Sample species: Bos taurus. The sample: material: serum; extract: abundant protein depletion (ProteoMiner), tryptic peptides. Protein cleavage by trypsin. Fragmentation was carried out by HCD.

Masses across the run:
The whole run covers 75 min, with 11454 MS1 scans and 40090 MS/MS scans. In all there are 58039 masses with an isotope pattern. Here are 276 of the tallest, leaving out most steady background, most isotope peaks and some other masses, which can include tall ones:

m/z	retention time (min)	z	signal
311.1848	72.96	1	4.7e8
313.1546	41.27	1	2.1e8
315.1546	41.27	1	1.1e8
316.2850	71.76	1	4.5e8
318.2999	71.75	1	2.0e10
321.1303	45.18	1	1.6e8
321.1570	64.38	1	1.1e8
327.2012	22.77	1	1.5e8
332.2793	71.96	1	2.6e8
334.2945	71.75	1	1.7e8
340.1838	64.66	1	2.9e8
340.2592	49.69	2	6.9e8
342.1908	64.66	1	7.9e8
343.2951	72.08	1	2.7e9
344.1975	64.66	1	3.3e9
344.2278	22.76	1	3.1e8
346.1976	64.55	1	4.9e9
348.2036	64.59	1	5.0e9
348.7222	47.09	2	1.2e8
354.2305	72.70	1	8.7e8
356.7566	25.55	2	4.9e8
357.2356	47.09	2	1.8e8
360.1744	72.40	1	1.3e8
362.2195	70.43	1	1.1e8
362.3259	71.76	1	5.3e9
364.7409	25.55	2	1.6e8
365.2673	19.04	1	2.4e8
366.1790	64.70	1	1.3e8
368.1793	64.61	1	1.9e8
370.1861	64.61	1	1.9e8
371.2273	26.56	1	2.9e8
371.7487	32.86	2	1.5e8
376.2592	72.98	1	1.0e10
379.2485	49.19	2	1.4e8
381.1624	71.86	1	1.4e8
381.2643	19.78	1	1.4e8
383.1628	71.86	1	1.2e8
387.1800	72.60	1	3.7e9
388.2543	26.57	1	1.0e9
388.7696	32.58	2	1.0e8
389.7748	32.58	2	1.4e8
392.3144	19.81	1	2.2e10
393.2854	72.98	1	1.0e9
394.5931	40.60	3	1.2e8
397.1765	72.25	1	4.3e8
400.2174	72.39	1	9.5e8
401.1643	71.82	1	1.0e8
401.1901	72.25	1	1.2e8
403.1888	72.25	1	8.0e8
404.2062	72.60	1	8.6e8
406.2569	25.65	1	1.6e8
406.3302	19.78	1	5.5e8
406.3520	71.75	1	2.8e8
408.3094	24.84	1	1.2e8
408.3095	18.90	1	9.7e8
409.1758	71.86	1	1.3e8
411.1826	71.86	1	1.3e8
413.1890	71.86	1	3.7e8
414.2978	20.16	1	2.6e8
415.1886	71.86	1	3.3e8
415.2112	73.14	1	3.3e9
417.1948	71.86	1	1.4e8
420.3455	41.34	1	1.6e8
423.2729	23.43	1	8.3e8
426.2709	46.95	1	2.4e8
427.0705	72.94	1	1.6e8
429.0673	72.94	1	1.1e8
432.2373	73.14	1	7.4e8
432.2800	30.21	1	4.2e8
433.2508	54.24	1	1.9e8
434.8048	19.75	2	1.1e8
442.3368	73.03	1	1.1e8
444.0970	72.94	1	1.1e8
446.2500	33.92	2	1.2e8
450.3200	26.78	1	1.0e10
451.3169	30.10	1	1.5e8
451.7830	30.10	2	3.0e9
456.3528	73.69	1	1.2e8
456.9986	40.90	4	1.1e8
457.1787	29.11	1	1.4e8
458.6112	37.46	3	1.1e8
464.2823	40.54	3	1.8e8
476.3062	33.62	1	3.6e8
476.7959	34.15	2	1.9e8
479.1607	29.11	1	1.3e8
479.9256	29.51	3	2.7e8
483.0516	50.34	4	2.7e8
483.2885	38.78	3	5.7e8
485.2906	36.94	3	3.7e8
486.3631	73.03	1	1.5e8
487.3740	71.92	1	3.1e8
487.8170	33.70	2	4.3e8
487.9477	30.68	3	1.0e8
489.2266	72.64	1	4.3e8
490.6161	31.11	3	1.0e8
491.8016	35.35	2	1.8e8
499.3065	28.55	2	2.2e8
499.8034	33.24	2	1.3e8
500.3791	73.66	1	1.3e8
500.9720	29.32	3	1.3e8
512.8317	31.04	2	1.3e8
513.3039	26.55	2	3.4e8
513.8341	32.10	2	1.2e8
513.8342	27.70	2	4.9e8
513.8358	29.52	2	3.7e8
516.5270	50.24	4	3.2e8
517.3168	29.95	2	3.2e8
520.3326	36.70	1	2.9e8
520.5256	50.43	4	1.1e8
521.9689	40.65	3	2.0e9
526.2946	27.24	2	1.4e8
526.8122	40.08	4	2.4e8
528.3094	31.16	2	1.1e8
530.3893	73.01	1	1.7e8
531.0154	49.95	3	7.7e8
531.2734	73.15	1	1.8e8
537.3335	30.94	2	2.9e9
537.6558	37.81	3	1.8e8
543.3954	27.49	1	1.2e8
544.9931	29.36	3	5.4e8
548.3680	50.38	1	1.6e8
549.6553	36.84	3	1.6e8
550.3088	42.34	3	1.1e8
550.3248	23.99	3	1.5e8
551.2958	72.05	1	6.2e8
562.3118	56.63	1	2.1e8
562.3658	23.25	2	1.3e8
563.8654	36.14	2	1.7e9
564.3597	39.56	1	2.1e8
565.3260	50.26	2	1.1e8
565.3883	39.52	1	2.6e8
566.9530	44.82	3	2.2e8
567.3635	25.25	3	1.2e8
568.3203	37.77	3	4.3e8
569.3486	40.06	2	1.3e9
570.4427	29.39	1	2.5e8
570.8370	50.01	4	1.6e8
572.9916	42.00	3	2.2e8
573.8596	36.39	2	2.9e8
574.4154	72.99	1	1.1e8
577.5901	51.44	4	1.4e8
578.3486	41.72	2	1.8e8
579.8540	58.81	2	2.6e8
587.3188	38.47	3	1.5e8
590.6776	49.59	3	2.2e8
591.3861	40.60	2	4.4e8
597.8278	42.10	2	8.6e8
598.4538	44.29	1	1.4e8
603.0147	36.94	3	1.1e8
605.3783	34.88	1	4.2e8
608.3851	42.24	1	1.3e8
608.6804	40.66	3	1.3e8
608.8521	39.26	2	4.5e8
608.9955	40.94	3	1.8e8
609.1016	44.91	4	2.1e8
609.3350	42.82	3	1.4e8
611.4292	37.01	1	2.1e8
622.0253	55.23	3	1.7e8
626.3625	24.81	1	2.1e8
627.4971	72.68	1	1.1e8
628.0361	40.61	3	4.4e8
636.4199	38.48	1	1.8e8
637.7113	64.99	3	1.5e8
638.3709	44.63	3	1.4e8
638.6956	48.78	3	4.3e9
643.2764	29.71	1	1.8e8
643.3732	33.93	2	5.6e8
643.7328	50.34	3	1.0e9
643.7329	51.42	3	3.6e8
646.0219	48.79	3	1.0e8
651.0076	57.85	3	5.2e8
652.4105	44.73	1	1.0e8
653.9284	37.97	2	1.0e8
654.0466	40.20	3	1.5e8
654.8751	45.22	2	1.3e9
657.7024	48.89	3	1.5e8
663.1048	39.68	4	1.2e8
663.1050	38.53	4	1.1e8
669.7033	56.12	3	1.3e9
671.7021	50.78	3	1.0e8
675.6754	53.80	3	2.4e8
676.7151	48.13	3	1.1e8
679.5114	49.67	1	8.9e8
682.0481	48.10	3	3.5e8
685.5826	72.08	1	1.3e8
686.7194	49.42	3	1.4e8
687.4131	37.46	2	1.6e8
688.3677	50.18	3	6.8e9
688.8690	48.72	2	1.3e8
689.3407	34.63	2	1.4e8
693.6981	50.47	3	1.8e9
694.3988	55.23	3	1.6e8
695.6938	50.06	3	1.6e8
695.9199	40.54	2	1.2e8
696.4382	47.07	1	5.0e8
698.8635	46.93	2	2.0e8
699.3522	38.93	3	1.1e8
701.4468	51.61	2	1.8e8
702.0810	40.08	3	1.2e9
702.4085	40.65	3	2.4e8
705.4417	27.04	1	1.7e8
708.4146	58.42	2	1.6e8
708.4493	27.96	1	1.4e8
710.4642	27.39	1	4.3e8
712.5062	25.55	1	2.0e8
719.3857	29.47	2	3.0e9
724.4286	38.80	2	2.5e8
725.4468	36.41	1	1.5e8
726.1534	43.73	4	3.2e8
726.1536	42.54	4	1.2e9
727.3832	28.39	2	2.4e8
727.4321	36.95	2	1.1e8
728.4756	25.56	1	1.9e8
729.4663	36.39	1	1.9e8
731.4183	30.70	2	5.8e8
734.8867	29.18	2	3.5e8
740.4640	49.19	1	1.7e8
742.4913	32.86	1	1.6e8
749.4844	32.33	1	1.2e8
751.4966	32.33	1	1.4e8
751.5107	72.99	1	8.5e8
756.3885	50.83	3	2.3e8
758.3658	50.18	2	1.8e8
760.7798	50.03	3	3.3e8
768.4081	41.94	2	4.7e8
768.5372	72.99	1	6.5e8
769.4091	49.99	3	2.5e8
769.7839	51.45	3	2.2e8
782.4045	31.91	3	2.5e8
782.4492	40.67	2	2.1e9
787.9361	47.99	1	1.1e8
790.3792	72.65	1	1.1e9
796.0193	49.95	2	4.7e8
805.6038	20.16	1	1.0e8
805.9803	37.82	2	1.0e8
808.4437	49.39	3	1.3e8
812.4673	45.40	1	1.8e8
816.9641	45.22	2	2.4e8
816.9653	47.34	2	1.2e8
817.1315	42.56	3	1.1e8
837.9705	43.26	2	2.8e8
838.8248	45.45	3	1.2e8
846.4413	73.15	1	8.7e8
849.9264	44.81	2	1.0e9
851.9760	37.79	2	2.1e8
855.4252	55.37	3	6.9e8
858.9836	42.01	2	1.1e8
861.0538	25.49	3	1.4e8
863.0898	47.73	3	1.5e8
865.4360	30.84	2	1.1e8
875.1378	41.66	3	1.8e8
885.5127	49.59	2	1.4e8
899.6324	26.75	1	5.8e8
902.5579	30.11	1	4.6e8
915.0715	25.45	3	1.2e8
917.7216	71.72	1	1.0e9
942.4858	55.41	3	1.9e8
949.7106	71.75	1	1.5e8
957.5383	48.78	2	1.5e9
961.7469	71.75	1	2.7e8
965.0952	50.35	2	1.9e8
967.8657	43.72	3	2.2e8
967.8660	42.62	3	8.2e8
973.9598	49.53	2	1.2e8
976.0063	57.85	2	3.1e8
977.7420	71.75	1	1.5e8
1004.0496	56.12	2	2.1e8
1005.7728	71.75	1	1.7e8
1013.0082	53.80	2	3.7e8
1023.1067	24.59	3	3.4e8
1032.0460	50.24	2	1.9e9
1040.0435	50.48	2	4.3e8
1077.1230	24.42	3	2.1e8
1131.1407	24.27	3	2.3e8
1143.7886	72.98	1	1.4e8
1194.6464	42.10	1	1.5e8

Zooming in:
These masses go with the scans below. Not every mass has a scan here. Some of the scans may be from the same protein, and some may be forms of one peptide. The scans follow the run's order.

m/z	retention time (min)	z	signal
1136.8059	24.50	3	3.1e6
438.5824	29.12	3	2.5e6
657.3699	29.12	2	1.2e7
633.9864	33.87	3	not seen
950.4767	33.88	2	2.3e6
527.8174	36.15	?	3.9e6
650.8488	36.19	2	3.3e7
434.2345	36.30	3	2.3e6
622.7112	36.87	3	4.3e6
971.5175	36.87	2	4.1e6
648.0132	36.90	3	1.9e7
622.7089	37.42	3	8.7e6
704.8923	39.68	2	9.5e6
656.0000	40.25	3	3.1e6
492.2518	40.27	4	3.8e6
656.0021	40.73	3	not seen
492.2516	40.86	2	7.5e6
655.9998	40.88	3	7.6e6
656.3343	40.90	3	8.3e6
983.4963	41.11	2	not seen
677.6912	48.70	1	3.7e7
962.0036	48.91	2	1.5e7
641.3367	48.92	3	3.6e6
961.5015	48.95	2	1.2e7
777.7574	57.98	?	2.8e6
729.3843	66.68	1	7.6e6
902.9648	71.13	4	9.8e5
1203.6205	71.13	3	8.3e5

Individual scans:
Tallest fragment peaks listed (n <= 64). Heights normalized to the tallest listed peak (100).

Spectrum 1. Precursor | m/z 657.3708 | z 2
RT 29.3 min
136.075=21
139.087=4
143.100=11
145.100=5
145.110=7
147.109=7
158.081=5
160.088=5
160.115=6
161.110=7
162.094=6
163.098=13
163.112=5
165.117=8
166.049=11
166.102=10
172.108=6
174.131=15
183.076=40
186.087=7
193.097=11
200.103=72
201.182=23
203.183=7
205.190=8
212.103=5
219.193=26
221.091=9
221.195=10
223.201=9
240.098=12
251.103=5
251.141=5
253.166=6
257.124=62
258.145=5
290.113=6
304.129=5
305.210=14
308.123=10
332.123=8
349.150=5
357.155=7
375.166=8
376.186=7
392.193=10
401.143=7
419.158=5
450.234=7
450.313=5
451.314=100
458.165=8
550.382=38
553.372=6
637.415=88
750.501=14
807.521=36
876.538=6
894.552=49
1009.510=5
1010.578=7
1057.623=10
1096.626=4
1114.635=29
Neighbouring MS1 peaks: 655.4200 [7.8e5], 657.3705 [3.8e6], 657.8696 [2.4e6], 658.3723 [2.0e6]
ID: AQGYSGLSVK[+304.2054] (confident)
From: Thrombospondin-1 (THBS1, Q28178, Bos taurus)
Ion assignments: 451.31 y1; 550.38 y2; 637.42 y3; 750.50 y4; 807.52 y5; 894.55 y6; 1057.62 y7; 1114.64 y8; 200.10 b2; 257.12 b3; 876.54 y6-H2O; 1096.63 y8-H2O; 183.08 b2-NH3; 240.10 b3-NH3; 172.11 a2; 186.09 internal QG; 193.10 internal GY-CO; 221.09 internal GY; 251.10 internal YS; 258.15 internal SGL; 290.11 internal GYS-H2O; 308.12 internal GYS; 349.15 internal QGY; 136.08 immonium Y; 305.21 whole tag

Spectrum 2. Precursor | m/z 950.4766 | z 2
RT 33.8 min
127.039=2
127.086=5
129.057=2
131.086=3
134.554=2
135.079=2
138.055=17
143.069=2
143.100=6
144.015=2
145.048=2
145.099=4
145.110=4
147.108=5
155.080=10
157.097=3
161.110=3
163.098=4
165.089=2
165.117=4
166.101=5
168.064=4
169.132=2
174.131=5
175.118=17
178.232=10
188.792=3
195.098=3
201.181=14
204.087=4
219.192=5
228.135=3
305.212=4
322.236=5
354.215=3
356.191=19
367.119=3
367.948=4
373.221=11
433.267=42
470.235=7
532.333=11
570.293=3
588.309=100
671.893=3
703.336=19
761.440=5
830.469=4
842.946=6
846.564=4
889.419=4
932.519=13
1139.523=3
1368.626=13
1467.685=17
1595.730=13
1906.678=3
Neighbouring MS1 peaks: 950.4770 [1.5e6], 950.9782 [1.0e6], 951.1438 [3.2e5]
ID: [+304.2054]-QVTQSYWDTNPTR (confident)
From: Thrombospondin-1 (THBS1, Q28178, Bos taurus)
Ion assignments: 175.12 y1; 373.22 y3; 588.31 y5; 703.34 y6; 889.42 y7; 1139.52 y9; 1368.63 y11; 1467.69 y12; 433.27 b1; 532.33 b2; 761.44 b4; 356.19 y3-NH3; 470.24 y4-NH3; 570.29 y5-H2O; 830.47 b5-H2O; 305.21 whole tag

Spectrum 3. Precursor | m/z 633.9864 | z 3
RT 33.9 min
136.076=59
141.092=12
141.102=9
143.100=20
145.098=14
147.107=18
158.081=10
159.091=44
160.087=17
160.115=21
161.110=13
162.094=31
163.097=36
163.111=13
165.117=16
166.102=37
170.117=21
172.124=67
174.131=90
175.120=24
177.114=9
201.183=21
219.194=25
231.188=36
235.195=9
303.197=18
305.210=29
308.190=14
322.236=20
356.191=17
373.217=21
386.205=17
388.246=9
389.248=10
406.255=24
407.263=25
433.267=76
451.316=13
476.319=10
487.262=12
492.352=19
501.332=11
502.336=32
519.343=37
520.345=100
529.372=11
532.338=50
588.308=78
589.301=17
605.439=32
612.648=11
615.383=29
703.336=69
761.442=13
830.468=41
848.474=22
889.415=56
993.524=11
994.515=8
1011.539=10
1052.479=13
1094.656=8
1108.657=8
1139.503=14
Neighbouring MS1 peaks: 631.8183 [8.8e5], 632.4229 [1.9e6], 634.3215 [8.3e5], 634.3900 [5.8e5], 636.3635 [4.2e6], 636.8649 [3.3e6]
Same neutral mass as scan 2, at another charge and at about the same time. Recurring here: scan 2's b2, b4, y1, y3, y5, y6, y7 and y9.
ID: [+304.2054]-QVTQSYWDTNPTR (confident)
From: Thrombospondin-1 (THBS1, Q28178, Bos taurus)
Ion assignments: 175.12 y1; 373.22 y3; 487.26 y4; 588.31 y5; 703.34 y6; 889.42 y7; 1052.48 y8; 1139.50 y9; 433.27 b1; 532.34 b2; 761.44 b4; 848.47 b5; 1011.54 b6; 356.19 y3-NH3; 830.47 b5-H2O; 993.52 b6-H2O; 994.52 b6-NH3; 136.08 immonium Y; 159.09 immonium W; 305.21 whole tag

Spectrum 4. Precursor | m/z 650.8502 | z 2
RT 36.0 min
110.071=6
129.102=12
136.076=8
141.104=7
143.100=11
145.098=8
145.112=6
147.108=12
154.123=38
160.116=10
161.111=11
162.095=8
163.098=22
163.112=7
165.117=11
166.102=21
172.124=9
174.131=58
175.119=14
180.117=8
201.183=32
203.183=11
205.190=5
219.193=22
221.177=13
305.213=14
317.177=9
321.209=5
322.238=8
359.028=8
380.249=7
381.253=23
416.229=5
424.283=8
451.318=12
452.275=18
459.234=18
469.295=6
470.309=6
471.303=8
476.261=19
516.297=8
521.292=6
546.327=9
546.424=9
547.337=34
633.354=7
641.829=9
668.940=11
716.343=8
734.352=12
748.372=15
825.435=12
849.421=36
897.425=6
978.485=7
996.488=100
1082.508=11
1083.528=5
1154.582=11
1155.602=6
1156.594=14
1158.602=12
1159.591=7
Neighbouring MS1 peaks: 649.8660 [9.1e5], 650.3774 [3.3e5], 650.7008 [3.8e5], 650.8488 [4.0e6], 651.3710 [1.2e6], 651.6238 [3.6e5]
ID: [+304.2054]-FTGSQPFGR (confident)
From: Thrombospondin-1 (THBS1, Q28178, Bos taurus)
Ion assignments: 175.12 y1; 476.26 y4; 748.37 y7; 849.42 y8; 452.28 b1; 825.44 b5; 459.23 y4-NH3; 424.28 a1; 305.21 whole tag

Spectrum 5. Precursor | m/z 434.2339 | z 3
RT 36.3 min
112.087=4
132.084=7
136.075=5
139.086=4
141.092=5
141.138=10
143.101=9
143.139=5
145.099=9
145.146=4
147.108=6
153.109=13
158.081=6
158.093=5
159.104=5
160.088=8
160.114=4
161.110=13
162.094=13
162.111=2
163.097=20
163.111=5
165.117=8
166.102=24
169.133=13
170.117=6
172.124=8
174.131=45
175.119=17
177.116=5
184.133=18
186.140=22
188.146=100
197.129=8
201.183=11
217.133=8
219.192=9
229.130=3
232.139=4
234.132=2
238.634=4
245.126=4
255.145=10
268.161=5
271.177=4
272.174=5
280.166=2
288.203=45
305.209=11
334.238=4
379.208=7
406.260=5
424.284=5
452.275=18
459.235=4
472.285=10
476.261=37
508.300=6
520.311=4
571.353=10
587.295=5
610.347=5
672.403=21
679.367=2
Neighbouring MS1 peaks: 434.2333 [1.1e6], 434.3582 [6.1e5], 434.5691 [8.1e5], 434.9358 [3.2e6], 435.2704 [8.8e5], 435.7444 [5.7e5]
The same neutral mass as scan 4, at another charge and at about the same time. Shared peaks include that scan's b1, y1 and y4.
ID: [+304.2054]-FTGSQPFGR (confident)
From: Thrombospondin-1 (THBS1, Q28178, Bos taurus)
Ion assignments: 175.12 y1; 232.14 y2; 379.21 y3; 476.26 y4; 238.63 y4^2+; 452.28 b1; 610.35 b3; 158.09 y1-NH3; 459.24 y4-NH3; 587.30 y5-NH3; 679.37 b4-H2O; 424.28 a1; 112.09 immonium R-NH3

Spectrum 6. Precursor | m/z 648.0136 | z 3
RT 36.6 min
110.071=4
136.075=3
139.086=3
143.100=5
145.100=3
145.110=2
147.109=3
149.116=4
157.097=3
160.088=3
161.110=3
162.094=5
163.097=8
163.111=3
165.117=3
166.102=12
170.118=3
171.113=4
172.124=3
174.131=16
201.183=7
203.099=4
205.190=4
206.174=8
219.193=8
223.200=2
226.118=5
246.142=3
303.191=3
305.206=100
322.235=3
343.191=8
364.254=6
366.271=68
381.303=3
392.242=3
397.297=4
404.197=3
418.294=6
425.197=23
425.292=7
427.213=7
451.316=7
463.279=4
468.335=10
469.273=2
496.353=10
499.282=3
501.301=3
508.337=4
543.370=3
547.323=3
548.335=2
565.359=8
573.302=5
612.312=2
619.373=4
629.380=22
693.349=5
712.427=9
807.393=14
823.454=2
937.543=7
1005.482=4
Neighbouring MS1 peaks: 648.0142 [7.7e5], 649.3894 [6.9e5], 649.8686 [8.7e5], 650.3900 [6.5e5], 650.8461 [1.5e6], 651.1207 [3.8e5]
ID: [+304.2054]-LC[+58.0055]NNPTPQFGGK[+304.2054] (probable)
From: a variant or close relative of Thrombospondin-1 (THBS1, Q28178, Bos taurus)
Ion assignments: 451.32 y1; 508.34 y2; 565.36 y3; 712.43 y4; 937.54 y6; 469.27 y6^2+; 418.29 b1; 693.35 b3; 807.39 b4; 548.34 y3-NH3; 823.45 y5-NH3

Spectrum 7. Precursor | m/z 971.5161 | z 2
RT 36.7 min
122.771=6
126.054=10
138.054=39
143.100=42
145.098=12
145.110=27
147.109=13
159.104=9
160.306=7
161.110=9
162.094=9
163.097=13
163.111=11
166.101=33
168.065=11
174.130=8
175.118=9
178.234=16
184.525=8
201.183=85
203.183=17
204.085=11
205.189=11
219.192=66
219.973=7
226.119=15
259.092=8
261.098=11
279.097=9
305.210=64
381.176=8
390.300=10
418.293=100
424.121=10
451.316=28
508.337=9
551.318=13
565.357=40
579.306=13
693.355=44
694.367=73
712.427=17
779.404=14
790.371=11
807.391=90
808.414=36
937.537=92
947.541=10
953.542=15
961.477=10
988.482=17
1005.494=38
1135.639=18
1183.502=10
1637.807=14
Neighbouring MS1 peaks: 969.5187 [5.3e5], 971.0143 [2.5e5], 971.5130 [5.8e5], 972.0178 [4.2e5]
Same neutral mass as scan 6, in a different charge state and at about the same time. Recurring here: that scan's b1, b3, b4, y1, y2, y3, y4 and y6.
ID: [+304.2054]-LC[+58.0055]NNPTPQFGGK[+304.2054] (probable)
From: a variant or close relative of Thrombospondin-1 (THBS1, Q28178, Bos taurus)
Ion assignments: 451.32 y1; 508.34 y2; 565.36 y3; 712.43 y4; 937.54 y6; 1135.64 y8; 418.29 b1; 579.31 b2; 693.36 b3; 807.39 b4; 1005.49 b6; 790.37 b4-NH3; 390.30 a1; 551.32 a2; 779.40 a4; 226.12 internal PQ; 305.21 whole tag

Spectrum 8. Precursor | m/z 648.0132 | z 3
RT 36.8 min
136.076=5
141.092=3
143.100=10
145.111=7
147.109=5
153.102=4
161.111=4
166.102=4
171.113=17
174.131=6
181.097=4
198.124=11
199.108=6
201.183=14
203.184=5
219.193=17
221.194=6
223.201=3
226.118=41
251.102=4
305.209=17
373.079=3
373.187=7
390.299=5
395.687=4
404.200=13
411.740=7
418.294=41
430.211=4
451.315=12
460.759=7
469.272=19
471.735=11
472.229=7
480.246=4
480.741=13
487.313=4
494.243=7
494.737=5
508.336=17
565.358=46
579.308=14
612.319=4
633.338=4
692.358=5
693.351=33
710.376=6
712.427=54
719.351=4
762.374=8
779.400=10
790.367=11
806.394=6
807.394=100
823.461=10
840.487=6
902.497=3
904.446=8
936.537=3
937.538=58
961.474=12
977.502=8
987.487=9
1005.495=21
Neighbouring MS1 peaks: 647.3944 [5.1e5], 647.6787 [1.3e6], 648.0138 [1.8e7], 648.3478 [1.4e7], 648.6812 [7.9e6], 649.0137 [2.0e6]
Same neutral mass as scan 7, at another charge and at about the same time. The peaks in common include that scan's b3, b4, b6, y1, y2, y3, y4 and y6.
ID: [+304.2054]-LC[+58.0055]NNPTPQFGGK[+304.2054] (probable)
From: a variant or close relative of Thrombospondin-1 (THBS1, Q28178, Bos taurus)
Ion assignments: 451.32 y1; 508.34 y2; 565.36 y3; 712.43 y4; 840.49 y5; 937.54 y6; 469.27 y6^2+; 418.29 b1; 579.31 b2; 693.35 b3; 807.39 b4; 904.45 b5; 1005.50 b6; 823.46 y5-NH3; 460.76 y6-NH3^2+; 790.37 b4-NH3; 987.49 b6-H2O; 390.30 a1; 779.40 a4; 977.50 a6; 171.11 internal PT-CO; 181.10 internal PT-H2O; 198.12 internal PQ-CO; 199.11 internal PT; 226.12 internal PQ; 373.19 internal PQF; 305.21 whole tag

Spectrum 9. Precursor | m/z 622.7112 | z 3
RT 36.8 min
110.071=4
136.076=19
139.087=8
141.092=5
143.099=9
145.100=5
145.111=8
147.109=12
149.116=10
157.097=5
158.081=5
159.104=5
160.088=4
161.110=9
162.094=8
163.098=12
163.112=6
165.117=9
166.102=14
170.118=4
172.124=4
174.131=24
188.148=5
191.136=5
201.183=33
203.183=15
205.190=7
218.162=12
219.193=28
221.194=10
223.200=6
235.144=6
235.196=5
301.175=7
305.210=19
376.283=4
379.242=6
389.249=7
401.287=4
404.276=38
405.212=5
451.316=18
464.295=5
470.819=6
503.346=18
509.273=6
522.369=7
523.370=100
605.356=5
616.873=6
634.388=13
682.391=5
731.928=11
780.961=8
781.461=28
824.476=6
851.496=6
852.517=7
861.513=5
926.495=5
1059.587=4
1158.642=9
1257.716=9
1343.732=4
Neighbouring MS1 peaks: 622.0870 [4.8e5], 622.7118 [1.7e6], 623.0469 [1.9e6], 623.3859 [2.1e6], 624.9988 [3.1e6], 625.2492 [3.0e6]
ID: [+304.2054]-VVMYEGK[+304.2054]K[+304.2054] (confident)
From: Thrombospondin-1 (THBS1, Q28178, Bos taurus)
Ion assignments: 451.32 y1; 470.82 y3^2+; 616.87 y5^2+; 682.39 y6^2+; 731.93 y7^2+; 404.28 b1; 503.35 b2; 634.39 b3; 926.50 b5; 376.28 a1; 136.08 immonium Y; 305.21 whole tag

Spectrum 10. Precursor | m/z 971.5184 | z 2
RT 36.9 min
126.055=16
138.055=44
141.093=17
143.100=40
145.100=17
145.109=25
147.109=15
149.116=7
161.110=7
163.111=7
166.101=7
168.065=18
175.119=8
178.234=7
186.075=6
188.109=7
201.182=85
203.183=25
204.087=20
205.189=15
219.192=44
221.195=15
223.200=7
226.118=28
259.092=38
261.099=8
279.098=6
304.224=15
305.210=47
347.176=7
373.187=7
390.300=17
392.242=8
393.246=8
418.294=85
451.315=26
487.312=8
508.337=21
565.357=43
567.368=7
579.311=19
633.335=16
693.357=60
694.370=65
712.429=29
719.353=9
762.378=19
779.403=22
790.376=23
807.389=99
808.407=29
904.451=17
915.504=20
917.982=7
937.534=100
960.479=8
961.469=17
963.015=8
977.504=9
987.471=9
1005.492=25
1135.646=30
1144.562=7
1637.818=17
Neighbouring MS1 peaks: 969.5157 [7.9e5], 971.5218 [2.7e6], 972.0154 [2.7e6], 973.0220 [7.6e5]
Same neutral mass as scan 6, in a different charge state and at about the same time. Recurring here: scan 6's b1, b3, b4, y1, y2, y3, y4 and y6.
ID: [+304.2054]-LC[+58.0055]NNPTPQFGGK[+304.2054] (probable)
From: a variant or close relative of Thrombospondin-1 (THBS1, Q28178, Bos taurus)
Ion assignments: 451.32 y1; 508.34 y2; 565.36 y3; 712.43 y4; 937.53 y6; 1135.65 y8; 418.29 b1; 579.31 b2; 693.36 b3; 807.39 b4; 904.45 b5; 1005.49 b6; 790.38 b4-NH3; 987.47 b6-H2O; 390.30 a1; 779.40 a4; 977.50 a6; 963.02 parent-NH3^2+; 226.12 internal PQ; 373.19 internal PQF; 305.21 whole tag

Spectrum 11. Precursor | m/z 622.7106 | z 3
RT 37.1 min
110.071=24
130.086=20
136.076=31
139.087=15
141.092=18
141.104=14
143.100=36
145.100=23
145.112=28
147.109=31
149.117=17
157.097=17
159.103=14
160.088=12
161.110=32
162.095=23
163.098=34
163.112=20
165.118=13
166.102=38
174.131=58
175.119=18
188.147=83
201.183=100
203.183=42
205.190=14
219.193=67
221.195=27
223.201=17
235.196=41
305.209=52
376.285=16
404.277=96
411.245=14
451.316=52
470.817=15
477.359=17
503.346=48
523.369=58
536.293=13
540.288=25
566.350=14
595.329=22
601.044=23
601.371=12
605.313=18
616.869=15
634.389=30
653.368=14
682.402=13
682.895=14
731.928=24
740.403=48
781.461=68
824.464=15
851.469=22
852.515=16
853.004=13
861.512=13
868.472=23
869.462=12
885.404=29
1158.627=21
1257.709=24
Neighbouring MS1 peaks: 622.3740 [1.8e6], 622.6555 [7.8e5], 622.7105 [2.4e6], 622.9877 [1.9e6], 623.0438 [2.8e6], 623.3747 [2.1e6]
Same precursor as scan 9 and at about the same time. The peaks in common include scan 9's b1, b2, b3, y1, y3^2+, y5^2+, y6^2+ and y7^2+.
ID: [+304.2054]-VVMYEGK[+304.2054]K[+304.2054] (confident)
From: Thrombospondin-1 (THBS1, Q28178, Bos taurus)
Ion assignments: 451.32 y1; 470.82 y3^2+; 616.87 y5^2+; 682.40 y6^2+; 731.93 y7^2+; 404.28 b1; 503.35 b2; 634.39 b3; 376.29 a1; 136.08 immonium Y; 305.21 whole tag

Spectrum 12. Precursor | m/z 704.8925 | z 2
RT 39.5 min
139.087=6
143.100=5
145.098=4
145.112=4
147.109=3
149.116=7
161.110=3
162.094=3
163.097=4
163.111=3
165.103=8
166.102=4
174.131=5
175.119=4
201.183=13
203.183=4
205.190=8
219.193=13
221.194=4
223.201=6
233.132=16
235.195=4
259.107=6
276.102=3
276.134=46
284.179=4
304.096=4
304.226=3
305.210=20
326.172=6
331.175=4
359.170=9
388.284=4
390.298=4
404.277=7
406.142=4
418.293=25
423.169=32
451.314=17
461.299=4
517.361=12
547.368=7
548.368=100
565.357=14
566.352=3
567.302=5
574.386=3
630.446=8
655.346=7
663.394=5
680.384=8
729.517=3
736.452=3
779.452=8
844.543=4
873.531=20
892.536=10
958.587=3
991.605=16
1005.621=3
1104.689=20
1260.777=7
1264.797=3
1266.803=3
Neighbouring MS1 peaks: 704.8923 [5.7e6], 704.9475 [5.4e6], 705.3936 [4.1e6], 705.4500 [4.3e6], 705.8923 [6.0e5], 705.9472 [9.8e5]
ID: FQM[+15.9949]IPLDPK[+304.2054] (confident)
From: Thrombospondin-1 (THBS1, Q28178, Bos taurus)
Ion assignments: 451.31 y1; 548.37 y2; 663.39 y3; 873.53 y5; 276.13 b2; 423.17 b3; 259.11 b2-NH3; 359.17 b3-CH4SO; 406.14 b3-NH3; 326.17 internal PLD; 305.21 whole tag

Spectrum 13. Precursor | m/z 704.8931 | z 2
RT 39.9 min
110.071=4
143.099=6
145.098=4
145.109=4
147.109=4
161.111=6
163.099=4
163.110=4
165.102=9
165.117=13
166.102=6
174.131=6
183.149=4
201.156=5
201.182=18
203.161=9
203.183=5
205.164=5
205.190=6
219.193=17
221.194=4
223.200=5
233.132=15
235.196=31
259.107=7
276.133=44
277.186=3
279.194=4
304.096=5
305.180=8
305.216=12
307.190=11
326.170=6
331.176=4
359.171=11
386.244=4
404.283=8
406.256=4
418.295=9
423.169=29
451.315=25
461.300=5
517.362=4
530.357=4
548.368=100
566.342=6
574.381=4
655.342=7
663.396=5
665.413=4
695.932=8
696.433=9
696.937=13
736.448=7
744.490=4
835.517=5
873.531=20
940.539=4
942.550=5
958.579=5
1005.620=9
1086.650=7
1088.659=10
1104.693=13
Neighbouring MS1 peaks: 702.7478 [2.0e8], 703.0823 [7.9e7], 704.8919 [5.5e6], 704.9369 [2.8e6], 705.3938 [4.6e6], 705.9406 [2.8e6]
The same precursor as scan 12 and at about the same time. Recurring here: that scan's b2, b3, y1, y2, y3 and y5.
ID: FQM[+15.9949]IPLDPK[+304.2054] (confident)
From: Thrombospondin-1 (THBS1, Q28178, Bos taurus)
Ion assignments: 451.32 y1; 548.37 y2; 663.40 y3; 873.53 y5; 276.13 b2; 423.17 b3; 530.36 y2-H2O; 259.11 b2-NH3; 359.17 b3-CH4SO; 326.17 internal PLD

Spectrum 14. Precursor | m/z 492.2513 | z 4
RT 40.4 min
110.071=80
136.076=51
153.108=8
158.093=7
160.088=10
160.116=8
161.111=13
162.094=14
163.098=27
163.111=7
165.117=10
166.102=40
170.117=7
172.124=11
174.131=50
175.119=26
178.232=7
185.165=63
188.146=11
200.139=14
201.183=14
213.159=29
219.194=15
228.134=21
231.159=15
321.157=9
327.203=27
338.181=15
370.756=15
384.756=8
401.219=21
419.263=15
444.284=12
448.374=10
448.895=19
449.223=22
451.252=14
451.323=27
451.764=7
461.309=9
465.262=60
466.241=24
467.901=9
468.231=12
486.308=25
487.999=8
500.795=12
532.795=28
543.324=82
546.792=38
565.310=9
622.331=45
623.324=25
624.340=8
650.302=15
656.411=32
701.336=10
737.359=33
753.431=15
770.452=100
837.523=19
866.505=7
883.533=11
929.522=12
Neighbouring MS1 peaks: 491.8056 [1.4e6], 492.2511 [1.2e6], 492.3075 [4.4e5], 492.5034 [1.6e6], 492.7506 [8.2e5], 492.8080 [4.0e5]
ID: [+304.2054]-RPPLC[+58.0055]YHN[+0.9840]GVQYR (probable)
From: Thrombospondin-1 (THBS1, Q28178, Bos taurus)
Ion assignments: 175.12 y1; 338.18 y2; 466.24 y3; 565.31 y4; 622.33 y5; 737.36 y6; 461.31 b1; 231.16 b1^2+; 384.76 b4^2+; 929.52 b5; 465.26 b5^2+; 546.79 b6^2+; 448.90 b8^3+; 467.90 b9^3+; 158.09 y1-NH3; 321.16 y2-NH3; 488.00 parent-NH3^4+; 110.07 immonium H; 136.08 immonium Y; 468.23 b9^3+ isotope

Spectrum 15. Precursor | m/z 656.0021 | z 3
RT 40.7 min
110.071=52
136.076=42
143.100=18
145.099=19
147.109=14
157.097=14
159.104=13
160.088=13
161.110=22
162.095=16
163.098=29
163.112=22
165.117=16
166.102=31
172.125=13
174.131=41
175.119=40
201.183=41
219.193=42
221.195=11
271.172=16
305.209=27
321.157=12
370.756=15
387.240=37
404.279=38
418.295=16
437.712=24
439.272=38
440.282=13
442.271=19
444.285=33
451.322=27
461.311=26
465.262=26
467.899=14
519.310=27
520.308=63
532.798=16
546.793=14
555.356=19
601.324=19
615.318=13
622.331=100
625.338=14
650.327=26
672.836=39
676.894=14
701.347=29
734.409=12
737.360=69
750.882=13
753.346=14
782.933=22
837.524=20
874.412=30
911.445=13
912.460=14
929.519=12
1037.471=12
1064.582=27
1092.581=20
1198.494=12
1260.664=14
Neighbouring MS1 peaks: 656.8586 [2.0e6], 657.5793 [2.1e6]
The same neutral mass as scan 14, in a different charge state and at about the same time. Recurring here: that scan's b1, b5, b5^2+, b6^2+, y1, y5 and y6.
ID: [+304.2054]-RPPLC[+58.0055]YHN[+0.9840]GVQYR (probable)
From: Thrombospondin-1 (THBS1, Q28178, Bos taurus)
Ion assignments: 175.12 y1; 622.33 y5; 737.36 y6; 874.41 y7; 437.71 y7^2+; 1037.47 y8; 1198.49 y9; 753.35 y12^2+; 461.31 b1; 929.52 b5; 465.26 b5^2+; 1092.58 b6; 546.79 b6^2+; 615.32 b7^2+; 672.84 b8^2+; 701.35 b9^2+; 750.88 b10^2+; 321.16 y2-NH3; 271.17 b2-NH3^2+; 1064.58 a6; 650.33 parent-NH3^3+; 157.10 internal GV; 110.07 immonium H; 136.08 immonium Y

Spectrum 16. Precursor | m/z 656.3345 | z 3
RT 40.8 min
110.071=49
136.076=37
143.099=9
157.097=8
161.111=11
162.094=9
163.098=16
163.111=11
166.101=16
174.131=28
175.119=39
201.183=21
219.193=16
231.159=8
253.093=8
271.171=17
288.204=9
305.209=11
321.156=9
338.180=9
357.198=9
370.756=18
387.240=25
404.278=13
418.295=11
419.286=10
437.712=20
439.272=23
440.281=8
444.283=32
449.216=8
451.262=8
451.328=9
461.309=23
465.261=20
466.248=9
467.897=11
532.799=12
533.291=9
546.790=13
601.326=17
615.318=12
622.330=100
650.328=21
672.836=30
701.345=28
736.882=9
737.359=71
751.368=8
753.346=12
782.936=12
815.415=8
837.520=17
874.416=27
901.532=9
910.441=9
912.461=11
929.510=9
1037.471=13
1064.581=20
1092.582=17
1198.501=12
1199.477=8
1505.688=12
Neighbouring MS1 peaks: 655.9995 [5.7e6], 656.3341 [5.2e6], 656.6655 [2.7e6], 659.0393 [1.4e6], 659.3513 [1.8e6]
ID: [+304.2054]-RPPLC[+58.0055]YHN[+0.9840]GVQYR picked at isotope +1 (likely)
From: Thrombospondin-1 (THBS1, Q28178, Bos taurus), if the peptide is right
Ion assignments: 175.12 y1; 338.18 y2; 466.25 y3; 622.33 y5; 737.36 y6; 874.42 y7; 437.71 y7^2+; 1037.47 y8; 1198.50 y9; 1505.69 y12; 753.35 y12^2+; 461.31 b1; 231.16 b1^2+; 929.51 b5; 465.26 b5^2+; 1092.58 b6; 546.79 b6^2+; 615.32 b7^2+; 672.84 b8^2+; 701.35 b9^2+; 321.16 y2-NH3; 449.22 y3-NH3; 271.17 b2-NH3^2+; 1064.58 a6; 650.33 parent-NH3^3+; 157.10 internal GV; 253.09 internal HN[+0.9840]; 110.07 immonium H; 136.08 immonium Y

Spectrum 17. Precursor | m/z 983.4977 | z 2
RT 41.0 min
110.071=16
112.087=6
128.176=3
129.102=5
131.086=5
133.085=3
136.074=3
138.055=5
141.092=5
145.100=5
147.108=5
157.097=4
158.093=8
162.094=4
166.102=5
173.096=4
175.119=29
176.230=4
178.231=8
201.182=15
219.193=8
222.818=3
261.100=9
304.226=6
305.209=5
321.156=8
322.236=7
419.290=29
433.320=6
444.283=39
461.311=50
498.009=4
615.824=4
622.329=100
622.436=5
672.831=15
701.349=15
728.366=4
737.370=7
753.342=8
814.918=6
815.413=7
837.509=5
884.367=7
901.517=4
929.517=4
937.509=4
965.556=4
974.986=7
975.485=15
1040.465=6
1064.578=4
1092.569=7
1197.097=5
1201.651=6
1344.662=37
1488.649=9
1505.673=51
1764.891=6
Same neutral mass as scan 15, at another charge and at about the same time. The peaks in common include scan 15's b5, b6, b8^2+, b9^2+, y1, y5, y6 and y12^2+.
ID: [+304.2054]-RPPLC[+58.0055]YHN[+0.9840]GVQYR (probable)
From: Thrombospondin-1 (THBS1, Q28178, Bos taurus)
Ion assignments: 175.12 y1; 622.33 y5; 737.37 y6; 1505.67 y12; 753.34 y12^2+; 461.31 b1; 929.52 b5; 1092.57 b6; 1344.66 b8; 672.83 b8^2+; 701.35 b9^2+; 814.92 b11^2+; 158.09 y1-NH3; 321.16 y2-NH3; 1488.65 y12-NH3; 433.32 a1; 901.52 a5; 1064.58 a6; 974.99 parent-NH3^2+; 129.10 internal GV-CO; 157.10 internal GV; 110.07 immonium H; 112.09 immonium R-NH3; 136.07 immonium Y; 305.21 whole tag; 815.41 b11^2+ isotope; 975.49 parent-NH3^2+ isotope

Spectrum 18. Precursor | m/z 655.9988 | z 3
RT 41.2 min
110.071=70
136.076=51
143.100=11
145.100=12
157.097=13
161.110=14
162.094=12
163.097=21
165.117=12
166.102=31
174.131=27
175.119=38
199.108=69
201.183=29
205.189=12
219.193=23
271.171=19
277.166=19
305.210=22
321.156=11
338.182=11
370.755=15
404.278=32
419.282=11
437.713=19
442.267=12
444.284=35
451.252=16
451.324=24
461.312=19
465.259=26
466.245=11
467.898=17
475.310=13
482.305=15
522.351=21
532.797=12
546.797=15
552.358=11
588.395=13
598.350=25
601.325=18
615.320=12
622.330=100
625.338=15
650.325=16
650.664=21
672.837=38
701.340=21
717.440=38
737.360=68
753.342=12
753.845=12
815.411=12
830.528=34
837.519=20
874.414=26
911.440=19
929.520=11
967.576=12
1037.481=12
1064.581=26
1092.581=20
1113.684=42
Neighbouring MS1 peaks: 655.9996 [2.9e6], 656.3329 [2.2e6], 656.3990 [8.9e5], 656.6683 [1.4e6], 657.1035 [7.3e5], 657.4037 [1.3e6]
The same neutral mass as scan 14, at another charge. The peaks in common include scan 14's b5, b5^2+, b6^2+, y1, y2, y3, y5 and y6.
ID: [+304.2054]-RPPLC[+58.0055]YHN[+0.9840]GVQYR (probable)
From: Thrombospondin-1 (THBS1, Q28178, Bos taurus)
Ion assignments: 175.12 y1; 338.18 y2; 466.25 y3; 622.33 y5; 737.36 y6; 874.41 y7; 437.71 y7^2+; 1037.48 y8; 753.34 y12^2+; 461.31 b1; 929.52 b5; 465.26 b5^2+; 1092.58 b6; 546.80 b6^2+; 615.32 b7^2+; 672.84 b8^2+; 701.34 b9^2+; 321.16 y2-NH3; 271.17 b2-NH3^2+; 1064.58 a6; 650.33 parent-NH3^3+; 157.10 internal GV; 110.07 immonium H; 136.08 immonium Y; 650.66 parent-NH3^3+ isotope; 753.85 y12^2+ isotope

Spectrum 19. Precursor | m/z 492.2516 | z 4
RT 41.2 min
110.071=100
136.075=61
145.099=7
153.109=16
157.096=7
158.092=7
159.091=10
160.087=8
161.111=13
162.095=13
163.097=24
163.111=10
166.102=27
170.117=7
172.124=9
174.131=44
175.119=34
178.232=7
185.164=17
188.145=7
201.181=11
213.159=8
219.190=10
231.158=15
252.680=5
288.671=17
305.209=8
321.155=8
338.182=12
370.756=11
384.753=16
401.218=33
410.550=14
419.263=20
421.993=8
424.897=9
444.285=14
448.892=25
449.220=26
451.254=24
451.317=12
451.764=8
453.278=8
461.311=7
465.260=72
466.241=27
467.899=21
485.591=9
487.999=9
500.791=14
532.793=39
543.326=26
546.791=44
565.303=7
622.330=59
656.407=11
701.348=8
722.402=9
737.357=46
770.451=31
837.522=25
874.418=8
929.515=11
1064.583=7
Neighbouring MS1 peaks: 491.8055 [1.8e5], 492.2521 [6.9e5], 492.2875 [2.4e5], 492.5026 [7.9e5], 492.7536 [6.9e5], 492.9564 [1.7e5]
The same precursor as scan 14. The peaks in common include scan 14's b8^3+, b9^3+, y1, y2, y3, y4, y5 and y6.
ID: [+304.2054]-RPPLC[+58.0055]YHN[+0.9840]GVQYR (probable)
From: Thrombospondin-1 (THBS1, Q28178, Bos taurus)
Ion assignments: 175.12 y1; 338.18 y2; 466.24 y3; 565.30 y4; 622.33 y5; 737.36 y6; 874.42 y7; 461.31 b1; 231.16 b1^2+; 384.75 b4^2+; 929.52 b5; 465.26 b5^2+; 546.79 b6^2+; 410.55 b7^3+; 448.89 b8^3+; 701.35 b9^2+; 467.90 b9^3+; 158.09 y1-NH3; 321.16 y2-NH3; 449.22 y3-NH3; 488.00 parent-NH3^4+; 157.10 internal GV; 110.07 immonium H; 136.08 immonium Y; 305.21 whole tag

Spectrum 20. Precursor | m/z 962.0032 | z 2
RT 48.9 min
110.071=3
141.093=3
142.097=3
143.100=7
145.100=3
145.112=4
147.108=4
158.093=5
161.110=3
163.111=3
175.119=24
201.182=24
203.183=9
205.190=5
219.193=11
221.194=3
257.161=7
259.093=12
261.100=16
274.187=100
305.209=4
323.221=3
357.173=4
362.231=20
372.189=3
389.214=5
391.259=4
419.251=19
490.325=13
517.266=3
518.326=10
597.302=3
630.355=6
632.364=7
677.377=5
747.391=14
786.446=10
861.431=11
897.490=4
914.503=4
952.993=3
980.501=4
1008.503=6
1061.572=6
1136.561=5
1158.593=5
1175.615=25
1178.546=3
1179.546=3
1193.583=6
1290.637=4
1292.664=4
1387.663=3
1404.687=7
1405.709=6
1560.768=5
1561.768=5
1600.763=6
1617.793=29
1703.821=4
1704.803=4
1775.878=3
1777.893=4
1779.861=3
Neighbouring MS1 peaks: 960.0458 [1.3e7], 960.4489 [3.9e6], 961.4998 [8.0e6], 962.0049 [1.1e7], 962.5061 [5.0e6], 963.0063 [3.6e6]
ID: [+304.2054]-GGVNDNFQGVLQN[+0.9840]VR picked at isotope +1 (probable)
From: Thrombospondin-1 (THBS1, Q28178, Bos taurus)
Ion assignments: 175.12 y1; 274.19 y2; 389.21 y3; 517.27 y4; 630.36 y5; 786.45 y7; 914.50 y8; 1061.57 y9; 1175.62 y10; 1290.64 y11; 1404.69 y12; 1560.77 y14; 362.23 b1; 419.25 b2; 518.33 b3; 632.36 b4; 747.39 b5; 861.43 b6; 1008.50 b7; 1136.56 b8; 1193.58 b9; 1292.66 b10; 158.09 y1-NH3; 257.16 y2-NH3; 372.19 y3-NH3; 1158.59 y10-NH3; 1387.66 y12-NH3; 391.26 a2; 490.33 a3; 952.99 parent-NH3^2+; 305.21 whole tag; 1561.77 y14 isotope

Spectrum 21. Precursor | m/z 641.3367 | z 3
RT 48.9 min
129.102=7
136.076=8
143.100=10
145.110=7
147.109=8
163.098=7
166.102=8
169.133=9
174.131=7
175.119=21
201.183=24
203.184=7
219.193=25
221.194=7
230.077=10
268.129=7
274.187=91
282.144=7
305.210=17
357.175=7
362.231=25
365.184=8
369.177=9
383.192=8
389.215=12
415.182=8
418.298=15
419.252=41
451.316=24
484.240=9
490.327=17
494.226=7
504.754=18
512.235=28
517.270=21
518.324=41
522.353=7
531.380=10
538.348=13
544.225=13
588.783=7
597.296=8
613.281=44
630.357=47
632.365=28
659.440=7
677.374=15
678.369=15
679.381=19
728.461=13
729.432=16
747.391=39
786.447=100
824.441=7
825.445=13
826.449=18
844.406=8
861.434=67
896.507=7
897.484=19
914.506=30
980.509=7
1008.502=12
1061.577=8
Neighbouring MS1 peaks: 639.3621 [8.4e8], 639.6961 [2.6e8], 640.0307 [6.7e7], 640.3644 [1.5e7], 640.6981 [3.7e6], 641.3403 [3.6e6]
ID: [+304.2054]-GGVNDNFQGVLQN[+0.9840]VR (confident)
From: Thrombospondin-1 (THBS1, Q28178, Bos taurus)
Ion assignments: 175.12 y1; 274.19 y2; 389.22 y3; 517.27 y4; 630.36 y5; 729.43 y6; 786.45 y7; 914.51 y8; 1061.58 y9; 362.23 b1; 419.25 b2; 518.32 b3; 632.37 b4; 747.39 b5; 861.43 b6; 1008.50 b7; 897.48 y8-NH3; 844.41 b6-NH3; 490.33 a3; 980.51 a7; 230.08 internal ND; 357.18 internal LQN[+0.9840]; 305.21 whole tag

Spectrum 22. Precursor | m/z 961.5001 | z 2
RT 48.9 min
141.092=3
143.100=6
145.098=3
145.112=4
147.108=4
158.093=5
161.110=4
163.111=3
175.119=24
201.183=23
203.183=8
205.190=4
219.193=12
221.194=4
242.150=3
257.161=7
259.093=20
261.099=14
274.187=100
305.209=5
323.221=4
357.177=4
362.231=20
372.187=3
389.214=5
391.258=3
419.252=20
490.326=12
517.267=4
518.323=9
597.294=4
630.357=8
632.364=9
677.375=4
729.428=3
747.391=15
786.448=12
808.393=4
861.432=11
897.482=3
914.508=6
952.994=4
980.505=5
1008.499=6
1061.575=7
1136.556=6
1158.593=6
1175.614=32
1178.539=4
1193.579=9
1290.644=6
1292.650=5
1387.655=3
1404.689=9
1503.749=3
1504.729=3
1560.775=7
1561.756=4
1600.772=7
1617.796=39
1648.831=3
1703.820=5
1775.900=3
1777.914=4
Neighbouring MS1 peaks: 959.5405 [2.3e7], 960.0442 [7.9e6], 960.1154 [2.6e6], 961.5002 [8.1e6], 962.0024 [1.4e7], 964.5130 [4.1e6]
Same neutral mass as scan 21, in a different charge state and at about the same time. Recurring here: that scan's y2, y3, y4, y5, y6, y7, y8 and y9.
ID: [+304.2054]-GGVNDNFQGVLQN[+0.9840]VR (confident)
From: Thrombospondin-1 (THBS1, Q28178, Bos taurus)
Ion assignments: 175.12 y1; 274.19 y2; 389.21 y3; 517.27 y4; 630.36 y5; 729.43 y6; 786.45 y7; 914.51 y8; 1061.58 y9; 1175.61 y10; 1290.64 y11; 1404.69 y12; 1503.75 y13; 1560.78 y14; 362.23 b1; 419.25 b2; 518.32 b3; 632.36 b4; 747.39 b5; 861.43 b6; 1008.50 b7; 1136.56 b8; 1193.58 b9; 1292.65 b10; 1648.83 b13; 158.09 y1-NH3; 257.16 y2-NH3; 372.19 y3-NH3; 897.48 y8-NH3; 1158.59 y10-NH3; 1387.66 y12-NH3; 391.26 a2; 490.33 a3; 980.51 a7; 952.99 parent-NH3^2+; 242.15 internal LQ; 357.18 internal LQN[+0.9840]

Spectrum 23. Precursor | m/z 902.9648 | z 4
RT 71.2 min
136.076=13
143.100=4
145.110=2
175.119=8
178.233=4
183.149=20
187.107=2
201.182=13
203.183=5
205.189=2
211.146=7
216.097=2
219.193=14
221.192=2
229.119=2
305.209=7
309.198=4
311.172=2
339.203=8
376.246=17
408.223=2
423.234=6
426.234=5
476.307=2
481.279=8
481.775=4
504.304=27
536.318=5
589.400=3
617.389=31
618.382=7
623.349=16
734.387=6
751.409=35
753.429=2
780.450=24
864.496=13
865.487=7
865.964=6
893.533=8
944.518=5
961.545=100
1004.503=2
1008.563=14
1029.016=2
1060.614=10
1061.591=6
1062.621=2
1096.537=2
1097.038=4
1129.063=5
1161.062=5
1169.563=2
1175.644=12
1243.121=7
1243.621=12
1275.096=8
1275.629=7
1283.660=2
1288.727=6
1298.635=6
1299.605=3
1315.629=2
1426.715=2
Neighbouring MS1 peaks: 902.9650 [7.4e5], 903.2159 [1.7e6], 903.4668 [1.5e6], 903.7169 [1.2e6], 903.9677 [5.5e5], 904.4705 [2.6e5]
ID: [+304.2054]-AQLYIDC[+58.0055]EK[+304.2054]M[+15.9949]ENAELDVPIQSIFTR (probable)
From: Thrombospondin-1 (THBS1, Q28178, Bos taurus)
Ion assignments: 175.12 y1; 423.23 y3; 536.32 y4; 623.35 y5; 751.41 y6; 864.50 y7; 961.55 y8; 481.28 y8^2+; 1060.61 y9; 1175.64 y10; 1288.73 y11; 376.25 b1; 504.30 b2; 617.39 b3; 780.45 b4; 893.53 b5; 1008.56 b6; 1169.56 b7; 1298.64 b8; 865.96 b9^2+; 1096.54 b13^2+; 1161.06 b14^2+; 734.39 y6-NH3; 944.52 y8-NH3; 1315.63 b17-H2O^2+; 476.31 a2; 589.40 a3; 183.15 internal PI-CO; 211.15 internal PI; 216.10 internal QS; 229.12 internal ID; 339.20 internal PIQ; 426.23 internal PIQS; 136.08 immonium Y; 1097.04 b13^2+ isotope

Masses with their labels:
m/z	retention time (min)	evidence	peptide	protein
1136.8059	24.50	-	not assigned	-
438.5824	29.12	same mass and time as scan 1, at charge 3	AQGYSGLSVK[+304.2054]	THBS1
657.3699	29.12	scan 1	AQGYSGLSVK[+304.2054]	THBS1
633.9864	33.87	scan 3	[+304.2054]-QVTQSYWDTNPTR	THBS1
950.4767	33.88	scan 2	[+304.2054]-QVTQSYWDTNPTR	THBS1
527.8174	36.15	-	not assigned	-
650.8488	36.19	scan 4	[+304.2054]-FTGSQPFGR	THBS1
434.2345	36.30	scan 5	[+304.2054]-FTGSQPFGR	THBS1
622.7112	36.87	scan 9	[+304.2054]-VVMYEGK[+304.2054]K[+304.2054]	THBS1
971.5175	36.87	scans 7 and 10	[+304.2054]-LC[+58.0055]NNPTPQFGGK[+304.2054]	a variant or close relative of THBS1
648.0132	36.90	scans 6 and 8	[+304.2054]-LC[+58.0055]NNPTPQFGGK[+304.2054]	a variant or close relative of THBS1
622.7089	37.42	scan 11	[+304.2054]-VVMYEGK[+304.2054]K[+304.2054]	THBS1
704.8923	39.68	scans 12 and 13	FQM[+15.9949]IPLDPK[+304.2054]	THBS1
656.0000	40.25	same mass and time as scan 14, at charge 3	[+304.2054]-RPPLC[+58.0055]YHN[+0.9840]GVQYR	THBS1
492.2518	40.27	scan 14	[+304.2054]-RPPLC[+58.0055]YHN[+0.9840]GVQYR	THBS1
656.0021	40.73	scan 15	[+304.2054]-RPPLC[+58.0055]YHN[+0.9840]GVQYR	THBS1
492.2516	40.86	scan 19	[+304.2054]-RPPLC[+58.0055]YHN[+0.9840]GVQYR	THBS1
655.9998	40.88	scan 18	[+304.2054]-RPPLC[+58.0055]YHN[+0.9840]GVQYR	THBS1
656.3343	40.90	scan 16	[+304.2054]-RPPLC[+58.0055]YHN[+0.9840]GVQYR picked at isotope +1 (uncertain)	THBS1, if the peptide is right
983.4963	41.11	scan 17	[+304.2054]-RPPLC[+58.0055]YHN[+0.9840]GVQYR	THBS1
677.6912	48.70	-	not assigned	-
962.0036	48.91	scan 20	[+304.2054]-GGVNDNFQGVLQN[+0.9840]VR picked at isotope +1	THBS1
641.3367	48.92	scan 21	[+304.2054]-GGVNDNFQGVLQN[+0.9840]VR	THBS1
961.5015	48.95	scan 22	[+304.2054]-GGVNDNFQGVLQN[+0.9840]VR	THBS1
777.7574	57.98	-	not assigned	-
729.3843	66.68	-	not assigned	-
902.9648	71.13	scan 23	[+304.2054]-AQLYIDC[+58.0055]EK[+304.2054]M[+15.9949]ENAELDVPIQSIFTR	THBS1
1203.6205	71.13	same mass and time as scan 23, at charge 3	[+304.2054]-AQLYIDC[+58.0055]EK[+304.2054]M[+15.9949]ENAELDVPIQSIFTR	THBS1

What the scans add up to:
- Scans 1, 2, 3, 4, 5, 6, 7, 8, 9, 10, 11, 12, 13, 14, 15, 17, 18, 19, 20, 21, 22 and 23: 9 peptides of Thrombospondin-1 (THBS1, Q28178, Bos taurus) or of its close relatives. Scan 16 may belong here too.